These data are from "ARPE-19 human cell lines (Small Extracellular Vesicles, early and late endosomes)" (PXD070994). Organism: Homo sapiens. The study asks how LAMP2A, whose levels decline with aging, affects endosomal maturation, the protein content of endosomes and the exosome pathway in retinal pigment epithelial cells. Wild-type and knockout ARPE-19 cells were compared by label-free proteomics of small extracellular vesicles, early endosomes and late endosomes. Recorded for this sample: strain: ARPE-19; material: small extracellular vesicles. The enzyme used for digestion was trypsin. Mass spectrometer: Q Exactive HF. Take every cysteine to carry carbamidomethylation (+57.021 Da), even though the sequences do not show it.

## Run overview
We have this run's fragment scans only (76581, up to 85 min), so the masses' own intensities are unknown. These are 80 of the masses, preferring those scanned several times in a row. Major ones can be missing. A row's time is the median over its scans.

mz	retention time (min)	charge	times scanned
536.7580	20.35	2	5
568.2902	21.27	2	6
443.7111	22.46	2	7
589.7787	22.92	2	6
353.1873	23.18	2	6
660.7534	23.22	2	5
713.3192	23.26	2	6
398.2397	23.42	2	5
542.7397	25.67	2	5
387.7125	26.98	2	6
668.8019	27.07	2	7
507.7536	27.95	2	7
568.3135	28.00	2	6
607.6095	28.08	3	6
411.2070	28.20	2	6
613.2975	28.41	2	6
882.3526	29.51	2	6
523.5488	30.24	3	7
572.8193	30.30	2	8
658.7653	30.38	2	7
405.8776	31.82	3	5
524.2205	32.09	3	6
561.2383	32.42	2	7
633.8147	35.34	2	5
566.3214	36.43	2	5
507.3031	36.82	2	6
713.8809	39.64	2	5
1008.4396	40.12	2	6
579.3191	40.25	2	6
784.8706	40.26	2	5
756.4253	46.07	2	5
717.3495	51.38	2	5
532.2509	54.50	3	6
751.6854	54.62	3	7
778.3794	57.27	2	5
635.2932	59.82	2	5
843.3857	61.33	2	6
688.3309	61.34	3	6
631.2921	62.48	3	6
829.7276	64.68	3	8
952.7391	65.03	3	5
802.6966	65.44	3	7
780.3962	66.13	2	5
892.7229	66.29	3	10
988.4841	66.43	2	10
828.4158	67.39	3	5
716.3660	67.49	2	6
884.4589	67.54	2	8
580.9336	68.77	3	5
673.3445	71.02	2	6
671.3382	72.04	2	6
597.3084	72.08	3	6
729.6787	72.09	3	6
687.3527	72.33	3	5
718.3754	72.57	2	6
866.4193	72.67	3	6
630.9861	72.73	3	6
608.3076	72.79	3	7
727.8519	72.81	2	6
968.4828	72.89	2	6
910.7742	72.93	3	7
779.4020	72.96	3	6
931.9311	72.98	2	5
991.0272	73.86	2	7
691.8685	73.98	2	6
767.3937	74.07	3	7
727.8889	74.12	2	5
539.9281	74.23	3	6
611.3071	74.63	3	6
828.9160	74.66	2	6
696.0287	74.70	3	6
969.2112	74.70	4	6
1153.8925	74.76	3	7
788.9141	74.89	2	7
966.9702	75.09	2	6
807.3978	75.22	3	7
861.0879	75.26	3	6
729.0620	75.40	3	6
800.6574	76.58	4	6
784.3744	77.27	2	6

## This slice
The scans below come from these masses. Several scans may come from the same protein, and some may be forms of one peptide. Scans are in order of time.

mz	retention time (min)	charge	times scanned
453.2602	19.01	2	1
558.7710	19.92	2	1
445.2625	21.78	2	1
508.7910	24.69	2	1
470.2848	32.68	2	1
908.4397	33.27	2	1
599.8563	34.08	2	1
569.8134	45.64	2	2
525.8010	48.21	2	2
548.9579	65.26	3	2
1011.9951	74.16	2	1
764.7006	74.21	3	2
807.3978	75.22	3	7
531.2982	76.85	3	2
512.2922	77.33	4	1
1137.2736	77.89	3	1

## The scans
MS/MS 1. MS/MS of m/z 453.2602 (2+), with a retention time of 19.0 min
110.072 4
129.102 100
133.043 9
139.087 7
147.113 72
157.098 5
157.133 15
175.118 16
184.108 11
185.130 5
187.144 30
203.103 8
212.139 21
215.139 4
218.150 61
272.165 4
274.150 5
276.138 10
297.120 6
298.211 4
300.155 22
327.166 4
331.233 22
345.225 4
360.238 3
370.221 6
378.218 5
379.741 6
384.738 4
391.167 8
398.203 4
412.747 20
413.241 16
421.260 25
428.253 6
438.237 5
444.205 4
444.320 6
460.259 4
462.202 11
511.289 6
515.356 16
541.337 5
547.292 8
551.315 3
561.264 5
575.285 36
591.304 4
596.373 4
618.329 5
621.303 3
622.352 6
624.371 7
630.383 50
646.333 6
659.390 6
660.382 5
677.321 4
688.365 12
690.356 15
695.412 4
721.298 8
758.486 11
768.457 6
Matched peaks: y1 +K at 147.113, y2 +A at 218.150, y3 +I at 331.233, y4 +I at 444.320, y5 +A at 515.356, y6 +D at 630.383, y7 +K at 758.486, y7²⁺ at 379.741, b2 +M[+15.9949]K at 276.138, b3 +D at 391.167, b4 +A at 462.202, b5 +I at 575.285, b6 +I at 688.365, y1-H2O at 129.102, b2-CH4SO at 212.139, b3-CH4SO at 327.166, b4-CH4SO at 398.203, b5-CH4SO at 511.289, b6-CH4SO at 624.371, b7-CH4SO at 695.412, a5 at 547.292, prec-CH4SO²⁺ at 421.260, int(AII) at 298.211, int(DAI) at 300.155, int(DAII) at 413.241, int(KDAI) at 428.253
Peptide candidates:
  M[+15.9949]KDAIIAK, probability 99%
From: Programmed cell death 6-interacting protein (PDCD6IP, Q8WUM4)

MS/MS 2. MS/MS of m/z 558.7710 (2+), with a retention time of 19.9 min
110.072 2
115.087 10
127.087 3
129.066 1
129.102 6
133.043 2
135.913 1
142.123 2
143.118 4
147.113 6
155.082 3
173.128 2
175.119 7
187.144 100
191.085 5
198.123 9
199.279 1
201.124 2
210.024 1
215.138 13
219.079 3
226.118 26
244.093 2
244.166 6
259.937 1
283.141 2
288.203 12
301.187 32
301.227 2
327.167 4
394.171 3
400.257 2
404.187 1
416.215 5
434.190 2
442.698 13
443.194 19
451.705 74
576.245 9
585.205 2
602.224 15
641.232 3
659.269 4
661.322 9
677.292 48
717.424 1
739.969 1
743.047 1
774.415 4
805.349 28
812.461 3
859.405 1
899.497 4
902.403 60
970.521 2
Matched peaks: y1 +K at 147.113, y2 +P at 244.166, y3 +G at 301.187, y4 +D at 416.215, y5 +C at 576.245, y6 +T at 677.292, y7 +Q at 805.349, y8 +P at 902.403, y8²⁺ at 451.705, b2 +TL at 215.138, y1-H2O at 129.102, y7-H2O²⁺ at 394.171, y8-H2O²⁺ at 442.698, y8-NH3²⁺ at 443.194, a2 at 187.144, int(GP-CO) at 127.087, int(GP) at 155.082, int(PQ-CO) at 198.123, int(PQ) at 226.118, int(PQT) at 327.167, int(PQTCD) at 602.224, immonium C(cam) at 133.043
Peptide candidates:
  TLPQTCDGPK, probability 99%
From: Alpha-2-macroglobulin (A2M, Q7SIH1, Bos taurus), a common contaminant

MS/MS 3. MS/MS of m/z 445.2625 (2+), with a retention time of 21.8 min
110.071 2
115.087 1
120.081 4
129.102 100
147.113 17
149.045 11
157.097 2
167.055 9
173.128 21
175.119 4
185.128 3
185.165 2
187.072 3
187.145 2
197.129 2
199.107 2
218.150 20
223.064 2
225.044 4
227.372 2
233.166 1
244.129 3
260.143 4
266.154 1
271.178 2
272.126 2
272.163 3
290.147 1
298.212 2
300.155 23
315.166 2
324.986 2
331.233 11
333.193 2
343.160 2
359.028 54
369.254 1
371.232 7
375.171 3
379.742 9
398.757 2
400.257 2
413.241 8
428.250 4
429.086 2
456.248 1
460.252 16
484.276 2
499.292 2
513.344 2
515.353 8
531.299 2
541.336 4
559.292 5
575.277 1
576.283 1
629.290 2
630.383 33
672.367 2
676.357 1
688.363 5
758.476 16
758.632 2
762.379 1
Against scan 1, the neutral mass is about 16.00 Da lighter. Shared peaks include that scan's y1, y2, y3, y5, y6, y7 and y7²⁺. Shifted by that mass: that scan's b2 to 260.143, b3 to 375.171, b5 to 559.292.
Matched peaks: y1 +K at 147.113, y2 +A at 218.150, y3 +I at 331.233, y5 +AI at 515.353, y6 +D at 630.383, y7 +K at 758.476, y7²⁺ at 379.742, b2 +MK at 260.143, b3 +D at 375.171, b5 +AI at 559.292, y1-H2O at 129.102, y7-NH3²⁺ at 371.232, a5 at 531.299, int(AII) at 298.212, int(DAI) at 300.155, int(KDA) at 315.166, int(DAII) at 413.241, int(KDAI) at 428.250
Peptide candidates:
  MKDAIIAK, probability 99%
From: Programmed cell death 6-interacting protein (PDCD6IP, Q8WUM4)

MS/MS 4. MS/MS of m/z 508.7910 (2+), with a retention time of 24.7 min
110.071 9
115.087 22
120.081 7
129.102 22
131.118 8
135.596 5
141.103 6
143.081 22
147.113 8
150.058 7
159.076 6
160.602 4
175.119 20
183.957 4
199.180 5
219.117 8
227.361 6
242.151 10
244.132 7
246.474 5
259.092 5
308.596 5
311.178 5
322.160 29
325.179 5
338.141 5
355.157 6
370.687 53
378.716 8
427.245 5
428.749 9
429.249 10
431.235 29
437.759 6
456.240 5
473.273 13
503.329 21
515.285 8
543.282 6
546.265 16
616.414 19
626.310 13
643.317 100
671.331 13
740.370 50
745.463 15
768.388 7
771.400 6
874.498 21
Matched peaks: y1 +R at 175.119, y4 +SKL at 503.329, y5 +L at 616.414, y6 +E at 745.463, y7 +E at 874.498, y7²⁺ at 437.759, y8²⁺ +A at 473.273, b2 +AA at 143.081, y7-H2O²⁺ at 428.749, a2 at 115.087, a3 at 244.132, y7-H2O²⁺ M+1 at 429.249
Peptide candidates:
  AAEELSKLR, probability 99%
From: Programmed cell death 6-interacting protein (PDCD6IP, Q8WUM4)

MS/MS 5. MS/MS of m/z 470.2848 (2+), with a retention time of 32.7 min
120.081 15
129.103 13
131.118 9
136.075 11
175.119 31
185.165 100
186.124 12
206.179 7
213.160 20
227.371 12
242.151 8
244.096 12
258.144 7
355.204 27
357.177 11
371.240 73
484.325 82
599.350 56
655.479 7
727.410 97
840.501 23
Matched peaks: y1 +R at 175.119, y3 +PV at 371.240, y4 +I at 484.325, y5 +D at 599.350, y6 +Q at 727.410, y7 +L at 840.501, b2 +VL at 213.160, y6-H2O²⁺ at 355.204, a2 at 185.165, int(LQ) at 242.151, int(LQD) at 357.177
Peptide candidates:
  VLQDIPVR, probability 99%
From: Alpha-2-macroglobulin (A2M, Q7SIH1, Bos taurus), a common contaminant

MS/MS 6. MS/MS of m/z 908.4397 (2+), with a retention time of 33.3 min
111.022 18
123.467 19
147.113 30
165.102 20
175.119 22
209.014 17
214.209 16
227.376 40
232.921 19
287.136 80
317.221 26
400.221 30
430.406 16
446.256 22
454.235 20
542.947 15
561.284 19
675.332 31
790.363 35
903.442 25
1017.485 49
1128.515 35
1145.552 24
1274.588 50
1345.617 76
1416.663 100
Matched peaks: y1 +K at 147.113, y3 +GL at 317.221, y4 +E at 446.256, y5 +D at 561.284, y6 +N at 675.332, y7 +D at 790.363, y8 +L at 903.442, y9 +N at 1017.485, y10 +Q at 1145.552, y11 +E at 1274.588, y12 +A at 1345.617, y13 +A at 1416.663, b3 +ASQ at 287.136, b4 +I at 400.221, y10-NH3 at 1128.515, b5-NH3 at 454.235
Peptide candidates:
  ASQIAAEQNLDNDEGLK, probability 99%
From: Programmed cell death 6-interacting protein (PDCD6IP, Q8WUM4)

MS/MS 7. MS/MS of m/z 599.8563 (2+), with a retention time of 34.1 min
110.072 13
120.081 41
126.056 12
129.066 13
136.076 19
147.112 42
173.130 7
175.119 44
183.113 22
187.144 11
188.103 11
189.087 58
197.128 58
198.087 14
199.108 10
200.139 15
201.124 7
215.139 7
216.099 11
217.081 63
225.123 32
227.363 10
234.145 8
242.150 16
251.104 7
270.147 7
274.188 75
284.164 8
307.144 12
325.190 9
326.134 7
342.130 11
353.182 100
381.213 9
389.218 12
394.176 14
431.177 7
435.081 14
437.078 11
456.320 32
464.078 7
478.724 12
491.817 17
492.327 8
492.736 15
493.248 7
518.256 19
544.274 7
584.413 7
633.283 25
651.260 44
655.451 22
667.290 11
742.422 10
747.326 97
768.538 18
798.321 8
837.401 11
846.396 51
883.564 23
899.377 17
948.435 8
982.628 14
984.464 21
Matched peaks: y1 +K at 147.112, y4 +PLV at 456.320, y5 +K at 584.413, y6 +A at 655.451, y7 +L at 768.538, y8 +D at 883.564, y9 +V at 982.628, y9²⁺ at 491.817, b2 +SE at 217.081, b4 +VD at 431.177, a2 at 189.087
Peptide candidates:
  SEVDLAKPLVK, probability 99%
From: Programmed cell death 6-interacting protein (PDCD6IP, Q8WUM4)

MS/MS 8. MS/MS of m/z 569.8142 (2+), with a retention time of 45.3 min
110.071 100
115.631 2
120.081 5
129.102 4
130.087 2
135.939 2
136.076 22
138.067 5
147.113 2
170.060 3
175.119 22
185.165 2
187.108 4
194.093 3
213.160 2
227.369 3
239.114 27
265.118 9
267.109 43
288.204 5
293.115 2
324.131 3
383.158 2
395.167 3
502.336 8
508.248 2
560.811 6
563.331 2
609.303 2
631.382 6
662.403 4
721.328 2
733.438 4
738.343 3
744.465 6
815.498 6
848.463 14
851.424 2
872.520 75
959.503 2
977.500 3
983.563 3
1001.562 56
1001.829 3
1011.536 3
Matched peaks: y1 +R at 175.119, y2 +L at 288.204, y4 +TL at 502.336, y5 +E at 631.382, y6 +L at 744.465, y7 +A at 815.498, y8 +G at 872.520, y9 +E at 1001.562, b2 +HE at 267.109, b3 +G at 324.131, b4 +A at 395.167, b5 +L at 508.248, b7 +ET at 738.343, b8 +L at 851.424, y9-H2O at 983.563, a2 at 239.114, prec-H2O²⁺ at 560.811, immonium H at 110.071
Peptide candidates:
  HEGALETLLR, probability 99%
From: Programmed cell death 6-interacting protein (PDCD6IP, Q8WUM4)
Probably mixed in: YEDAVQFIR (2+), giving b2 at 293.115, y4 at 563.331, y5 at 662.403, y6 at 733.438, y7 at 848.463, y8 at 977.500

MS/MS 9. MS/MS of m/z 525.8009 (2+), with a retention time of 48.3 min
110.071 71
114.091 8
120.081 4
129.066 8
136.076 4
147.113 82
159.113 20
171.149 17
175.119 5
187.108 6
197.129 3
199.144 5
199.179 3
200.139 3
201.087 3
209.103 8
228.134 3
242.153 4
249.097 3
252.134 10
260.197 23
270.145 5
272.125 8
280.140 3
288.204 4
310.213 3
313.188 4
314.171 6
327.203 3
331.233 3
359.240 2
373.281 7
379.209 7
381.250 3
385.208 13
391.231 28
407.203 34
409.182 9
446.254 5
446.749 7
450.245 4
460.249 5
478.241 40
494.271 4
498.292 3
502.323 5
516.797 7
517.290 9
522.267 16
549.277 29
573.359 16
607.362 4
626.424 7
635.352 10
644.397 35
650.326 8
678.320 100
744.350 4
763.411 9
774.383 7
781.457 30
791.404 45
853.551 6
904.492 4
Matched peaks: y1 +K at 147.113, y2 +I at 260.197, y3 +L at 373.281, y4 +E at 502.323, y5 +A at 573.359, y6 +A at 644.397, y7 +H at 781.457, y7²⁺ at 391.231, b2 +[+27.9949]-LQ at 270.145, b3 +H at 407.203, b4 +A at 478.241, b5 +A at 549.277, b6 +E at 678.320, b7 +L at 791.404, b8 +I at 904.492, y8-H2O²⁺ at 446.254, y8-NH3²⁺ at 446.749, b2-H2O at 252.134, b7-NH3 at 774.383, a1 at 114.091, a3 at 379.209, a4 at 450.245, a6 at 650.326, a7 at 763.411, prec-H2O²⁺ at 516.797, prec-NH3²⁺ at 517.290, int(AE) at 201.087, int(HA) at 209.103, int(AAE) at 272.125, int(HAA) at 280.140, int(AEL) at 314.171, int(AAEL) at 385.208, int(HAAE) at 409.182, immonium H at 110.071
Peptide candidates:
  [+27.9949]-LQHAAELIK, probability 90%
From: Programmed cell death 6-interacting protein (PDCD6IP, Q8WUM4)

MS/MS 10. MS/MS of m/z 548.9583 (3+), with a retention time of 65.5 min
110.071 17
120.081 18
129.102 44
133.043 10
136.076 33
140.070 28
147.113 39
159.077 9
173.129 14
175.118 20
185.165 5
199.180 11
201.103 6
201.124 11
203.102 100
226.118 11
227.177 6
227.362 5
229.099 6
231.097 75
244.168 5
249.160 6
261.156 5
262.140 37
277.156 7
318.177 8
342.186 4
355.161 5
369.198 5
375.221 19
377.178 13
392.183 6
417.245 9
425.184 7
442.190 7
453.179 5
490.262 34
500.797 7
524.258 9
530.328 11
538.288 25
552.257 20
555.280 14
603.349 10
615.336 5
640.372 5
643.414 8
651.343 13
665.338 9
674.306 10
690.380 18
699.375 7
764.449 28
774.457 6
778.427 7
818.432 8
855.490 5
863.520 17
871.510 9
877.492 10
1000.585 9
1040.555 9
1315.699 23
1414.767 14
Matched peaks: y1 +K at 147.113, y2 +D at 262.140, y3 +L at 375.221, y4 +Y at 538.288, y6 +LI at 764.449, y7 +V at 863.520, y8 +H at 1000.585, y8²⁺ at 500.797, y11 +SNN at 1315.699, y12 +V at 1414.767, b2 +TE at 231.097, y1-H2O at 129.102, y12-NH3²⁺ at 699.375, a2 at 203.102, int(LI-CO) at 199.180, int(LI) at 227.177, int(IY-CO) at 249.160, int(IY) at 277.156, int(YLD) at 392.183, immonium H at 110.071, immonium Y at 136.076
Peptide candidates:
  TEVSNNHVLIYLDK, probability 99%
From: Alpha-2-macroglobulin (A2M, Q7SIH1, Bos taurus), a common contaminant

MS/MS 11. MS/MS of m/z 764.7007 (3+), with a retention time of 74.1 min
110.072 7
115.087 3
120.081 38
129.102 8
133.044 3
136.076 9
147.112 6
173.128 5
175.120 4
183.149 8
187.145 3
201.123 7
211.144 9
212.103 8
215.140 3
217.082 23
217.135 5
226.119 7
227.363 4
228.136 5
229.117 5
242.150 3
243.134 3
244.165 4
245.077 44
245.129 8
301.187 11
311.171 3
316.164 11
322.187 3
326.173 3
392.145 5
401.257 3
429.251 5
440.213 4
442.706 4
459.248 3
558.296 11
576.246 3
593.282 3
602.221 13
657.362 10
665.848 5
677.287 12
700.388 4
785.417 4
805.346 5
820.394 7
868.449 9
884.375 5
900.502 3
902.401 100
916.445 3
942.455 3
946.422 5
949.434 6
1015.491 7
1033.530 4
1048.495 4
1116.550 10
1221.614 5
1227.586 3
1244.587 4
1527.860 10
Relative to scan 2, this peptide measures about 1175.55 Da heavier. Recurring here: scan 2's y1, y2, y3, y5, y6, y7 and y8.
Matched peaks: y1 +K at 147.112, y2 +P at 244.165, y3 +G at 301.187, y5 +CD at 576.246, y6 +T at 677.287, y7 +Q at 805.346, y8 +P at 902.401, y9 +L at 1015.491, y10 +T at 1116.550, y11 +Q at 1244.587, b2 +DE at 245.077, b3 +F at 392.145, b7 at 820.394, b8 +E at 949.434, b9 +V at 1048.495, y1-H2O at 129.102, y8-H2O²⁺ at 442.706, y11-NH3 at 1227.586, y17-NH3²⁺ at 942.455, a2 at 217.082, int(LP-CO) at 183.149, int(TL-CO) at 187.145, int(EV-CO) at 201.123, int(LP) at 211.144, int(TL) at 215.140, int(FP-CO) at 217.135, int(PQ) at 226.119, int(VQ) at 228.136, int(EV) at 229.117, int(LE) at 243.134, int(FP) at 245.129, int(PFA) at 316.164, int(PFAL) at 429.251, int(PQTCD) at 602.221, int(PFALEV) at 657.362, immonium F at 120.081, immonium C(cam) at 133.044
Peptide candidates:
  DEFPFALEVQTLPQTCDGPK, probability 99%
From: Alpha-2-macroglobulin (A2M, Q7SIH1, Bos taurus), a common contaminant

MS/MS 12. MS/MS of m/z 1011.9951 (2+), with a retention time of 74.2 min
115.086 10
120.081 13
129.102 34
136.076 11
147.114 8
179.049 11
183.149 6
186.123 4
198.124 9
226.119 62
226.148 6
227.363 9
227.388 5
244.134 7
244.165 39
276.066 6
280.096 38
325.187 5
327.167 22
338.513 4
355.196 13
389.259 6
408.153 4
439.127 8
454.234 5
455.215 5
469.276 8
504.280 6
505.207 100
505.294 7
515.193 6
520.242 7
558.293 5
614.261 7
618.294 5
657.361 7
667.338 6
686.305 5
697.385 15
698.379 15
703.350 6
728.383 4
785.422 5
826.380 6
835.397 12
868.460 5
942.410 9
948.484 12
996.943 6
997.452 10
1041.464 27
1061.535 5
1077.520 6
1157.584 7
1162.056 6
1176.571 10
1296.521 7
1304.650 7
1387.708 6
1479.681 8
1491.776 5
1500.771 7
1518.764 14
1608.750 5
Matched peaks: y1 +C at 179.049, y2 +T at 280.096, y3 +Q at 408.153, y4 +P at 505.207, y5 +L at 618.294, b4 at 520.242, b7 +PFA at 835.397, b8 +L at 948.484, b9 +E at 1077.520, b10 +V at 1176.571, b11 +Q at 1304.650, b12²⁺ +T at 703.350, b13 +L at 1518.764, b2-H2O at 226.119, b12-H2O at 1387.708, b13-H2O at 1500.771, int(PQT) at 327.167, int(PFALE) at 558.293, int(PFALEV) at 657.361, immonium F at 120.081
Peptide candidates:
  KDEFPFALEVQTLPQTC, probability 99%
From: Alpha-2-macroglobulin (A2M, Q7SIH1, Bos taurus), a common contaminant

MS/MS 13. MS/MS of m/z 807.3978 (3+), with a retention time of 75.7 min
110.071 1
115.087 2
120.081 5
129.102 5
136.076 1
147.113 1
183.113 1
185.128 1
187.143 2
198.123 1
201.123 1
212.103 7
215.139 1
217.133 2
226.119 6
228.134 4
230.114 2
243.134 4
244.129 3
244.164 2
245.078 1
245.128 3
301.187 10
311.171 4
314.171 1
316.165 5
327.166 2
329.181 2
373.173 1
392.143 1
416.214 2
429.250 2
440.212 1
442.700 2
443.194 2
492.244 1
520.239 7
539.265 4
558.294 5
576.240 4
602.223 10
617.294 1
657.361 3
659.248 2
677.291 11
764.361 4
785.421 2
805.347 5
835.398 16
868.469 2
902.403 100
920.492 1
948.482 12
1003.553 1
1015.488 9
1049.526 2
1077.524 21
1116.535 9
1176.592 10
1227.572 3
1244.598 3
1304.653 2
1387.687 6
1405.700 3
Relative to scan 11, the neutral mass is about 128.09 Da heavier. Shared peaks include scan 11's y3, y5, y6, y7, y8, y9, y10 and y11. Moved by the same mass: that scan's b2 to 373.173 (b3 here), b3 to 520.239 (b4 here), b7 to 948.482 (b8 here), b8 to 1077.524 (b9 here), b9 to 1176.592 (b10 here).
Matched peaks: y1 +K at 147.113, y2 +P at 244.164, y3 +G at 301.187, y4 +D at 416.214, y5 +C at 576.240, y6 +T at 677.291, y7 +Q at 805.347, y8 +P at 902.403, y9 +L at 1015.488, y10 +T at 1116.535, y11 +Q at 1244.598, b2 +KD at 244.129, b3 +E at 373.173, b4 +F at 520.239, b5 +P at 617.294, b6 +F at 764.361, b7 +A at 835.398, b8 +L at 948.482, b9 +E at 1077.524, b9²⁺ at 539.265, b10 +V at 1176.592, b11 +Q at 1304.653, b12 +T at 1405.700, y1-H2O at 129.102, y8-H2O²⁺ at 442.700, y8-NH3²⁺ at 443.194, y11-NH3 at 1227.572, b2-H2O at 226.119, b12-H2O at 1387.687, a4 at 492.244, a8 at 920.492, a9 at 1049.526, int(AL) at 185.128, int(TL-CO) at 187.143, int(QT-H2O) at 212.103, int(TL) at 215.139, int(FP-CO) at 217.133, int(VQ) at 228.134, int(QT) at 230.114, int(LE) at 243.134, int(DE) at 245.078, int(FP) at 245.128, int(VQT-H2O) at 311.171, int(ALE) at 314.171, int(PFA) at 316.165, int(PQT) at 327.166, int(VQT) at 329.181, int(DEF) at 392.143, int(PFAL) at 429.250, int(PFALE) at 558.294, int(PQTCD) at 602.223, int(PFALEV) at 657.361, int(PQTCDG) at 659.248, immonium F at 120.081
Peptide candidates:
  KDEFPFALEVQTLPQTCDGPK, probability 99%
From: Alpha-2-macroglobulin (A2M, Q7SIH1, Bos taurus), a common contaminant

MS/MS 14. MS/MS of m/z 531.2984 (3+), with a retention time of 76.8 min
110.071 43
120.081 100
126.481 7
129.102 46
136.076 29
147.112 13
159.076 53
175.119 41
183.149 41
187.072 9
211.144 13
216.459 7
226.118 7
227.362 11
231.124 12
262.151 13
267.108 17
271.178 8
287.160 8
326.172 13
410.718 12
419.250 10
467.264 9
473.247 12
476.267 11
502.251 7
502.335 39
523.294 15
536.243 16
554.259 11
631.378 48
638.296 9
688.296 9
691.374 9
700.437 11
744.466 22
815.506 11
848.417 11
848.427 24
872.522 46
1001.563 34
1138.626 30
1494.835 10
Relative to scan 8, this peptide measures about 453.26 Da heavier. Shared peaks include that scan's y1, y4, y5, y6, y7, y8 and y9. Shifted by that mass: that scan's b4 to 848.427 (b8 here).
Matched peaks: y1 +R at 175.119, y4 +TLL at 502.335, y5 +E at 631.378, y6 +L at 744.466, y7 +A at 815.506, y8 +G at 872.522, y9 +E at 1001.563, y10 +H at 1138.626, y12²⁺ +DK at 691.374, y13 +L at 1494.835, b2 +PL at 211.144, b3 +D at 326.172, b8 at 848.427, y2-NH3 at 271.178, b5-H2O²⁺ at 287.160, a2 at 183.149, int(EG-CO) at 159.076, int(EG) at 187.072, int(HE) at 267.108, immonium H at 110.071
Peptide candidates:
  PLDKHEGALETLLR, probability 99%
From: Programmed cell death 6-interacting protein (PDCD6IP, Q8WUM4)

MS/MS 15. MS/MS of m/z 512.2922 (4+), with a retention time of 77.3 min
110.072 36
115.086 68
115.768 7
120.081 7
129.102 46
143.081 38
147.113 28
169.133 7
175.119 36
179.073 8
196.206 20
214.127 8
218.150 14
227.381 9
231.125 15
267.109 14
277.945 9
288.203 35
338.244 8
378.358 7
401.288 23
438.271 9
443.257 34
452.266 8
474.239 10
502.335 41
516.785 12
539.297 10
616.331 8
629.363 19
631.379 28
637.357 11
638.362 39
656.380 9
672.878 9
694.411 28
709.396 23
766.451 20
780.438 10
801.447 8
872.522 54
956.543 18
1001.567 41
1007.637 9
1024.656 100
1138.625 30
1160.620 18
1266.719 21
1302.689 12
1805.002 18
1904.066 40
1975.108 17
Compared with scan 14, the neutral mass is about 454.27 Da heavier. Shared peaks include that scan's y1, y4, y5, y8, y9 and y10. Moved by the same mass: that scan's b3 to 780.438 (b8 here), b8 to 1302.689 (b13 here).
Matched peaks: y1 +R at 175.119, y2 +L at 288.203, y3 +L at 401.288, y4 +T at 502.335, y5 +E at 631.379, y8 +GAL at 872.522, y9 +E at 1001.567, y10 +H at 1138.625, y11 +K at 1266.719, y16 at 1805.002, y17 +V at 1904.066, y18 +A at 1975.108, b2 +AA at 143.081, b8 at 780.438, b12²⁺ at 616.331, b13 +A at 1302.689, a2 at 115.086, int(HE) at 267.109, immonium H at 110.072
Peptide candidates:
  AAVGRPLDKHEGALETLLR, probability 99%
From: Programmed cell death 6-interacting protein (PDCD6IP, Q8WUM4)

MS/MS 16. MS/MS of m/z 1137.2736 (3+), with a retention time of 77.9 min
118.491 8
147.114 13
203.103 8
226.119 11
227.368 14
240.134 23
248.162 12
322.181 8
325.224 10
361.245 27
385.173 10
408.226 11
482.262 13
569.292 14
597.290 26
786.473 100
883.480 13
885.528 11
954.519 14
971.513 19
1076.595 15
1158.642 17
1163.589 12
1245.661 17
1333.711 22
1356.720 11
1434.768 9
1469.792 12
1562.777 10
Matched peaks: y1 +K at 147.114, y2 +T at 248.162, y3 +L at 361.245, y7 at 786.473, y8 +V at 885.528, y11 +GDT at 1158.642, y12 +S at 1245.661, b10 at 971.513, b14 at 1356.720, b15 +L at 1469.792, b4-H2O at 385.173, b6-H2O at 569.292, int(TT) at 203.103, int(PQ) at 226.119, int(PAA) at 240.134, int(PAAIE) at 482.262, int(PAAIED) at 597.290
Peptide candidates:
  EATTLAN[+0.9840]GVLASLNLPAAIEDVSGDTVPQSILTK, probability 75%
  something unlisted, probability 25%
From: Programmed cell death 6-interacting protein (PDCD6IP, Q8WUM4), if the peptide is right

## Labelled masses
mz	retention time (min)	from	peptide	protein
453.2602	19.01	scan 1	M[+15.9949]KDAIIAK	PDCD6IP
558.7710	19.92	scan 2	TLPQTCDGPK	A2M of Bos taurus, a contaminant
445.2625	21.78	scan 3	MKDAIIAK	PDCD6IP
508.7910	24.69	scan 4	AAEELSKLR	PDCD6IP
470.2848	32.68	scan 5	VLQDIPVR	A2M of Bos taurus, a contaminant
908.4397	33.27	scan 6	ASQIAAEQNLDNDEGLK	PDCD6IP
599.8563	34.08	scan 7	SEVDLAKPLVK	PDCD6IP
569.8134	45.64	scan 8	HEGALETLLR	PDCD6IP
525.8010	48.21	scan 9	[+27.9949]-LQHAAELIK	PDCD6IP
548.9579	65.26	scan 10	TEVSNNHVLIYLDK	A2M of Bos taurus, a contaminant
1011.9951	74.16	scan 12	KDEFPFALEVQTLPQTC	A2M of Bos taurus, a contaminant
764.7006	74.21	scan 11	DEFPFALEVQTLPQTCDGPK	A2M of Bos taurus, a contaminant
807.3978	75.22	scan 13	KDEFPFALEVQTLPQTCDGPK	A2M of Bos taurus, a contaminant
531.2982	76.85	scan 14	PLDKHEGALETLLR	PDCD6IP
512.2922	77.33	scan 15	AAVGRPLDKHEGALETLLR	PDCD6IP
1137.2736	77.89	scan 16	EATTLAN[+0.9840]GVLASLNLPAAIEDVSGDTVPQSILTK (uncertain)	PDCD6IP, if the peptide is right

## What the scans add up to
- Scans 1, 3, 4, 6, 7, 8, 9, 14 and 15: 8 peptides of Programmed cell death 6-interacting protein (PDCD6IP, Q8WUM4). These scans cover residues 13-23, 42-50, 52-70, 131-147, 208-215 and 277-285 of its 868 residues. Scan 16 may belong here too.
- Scans 2, 5, 10, 11, 12 and 13: 6 peptides of Alpha-2-macroglobulin (A2M, Q7SIH1, Bos taurus), a common contaminant. These scans cover residues 1373-1393, 1444-1457 and 1469-1476 of its 1510 residues.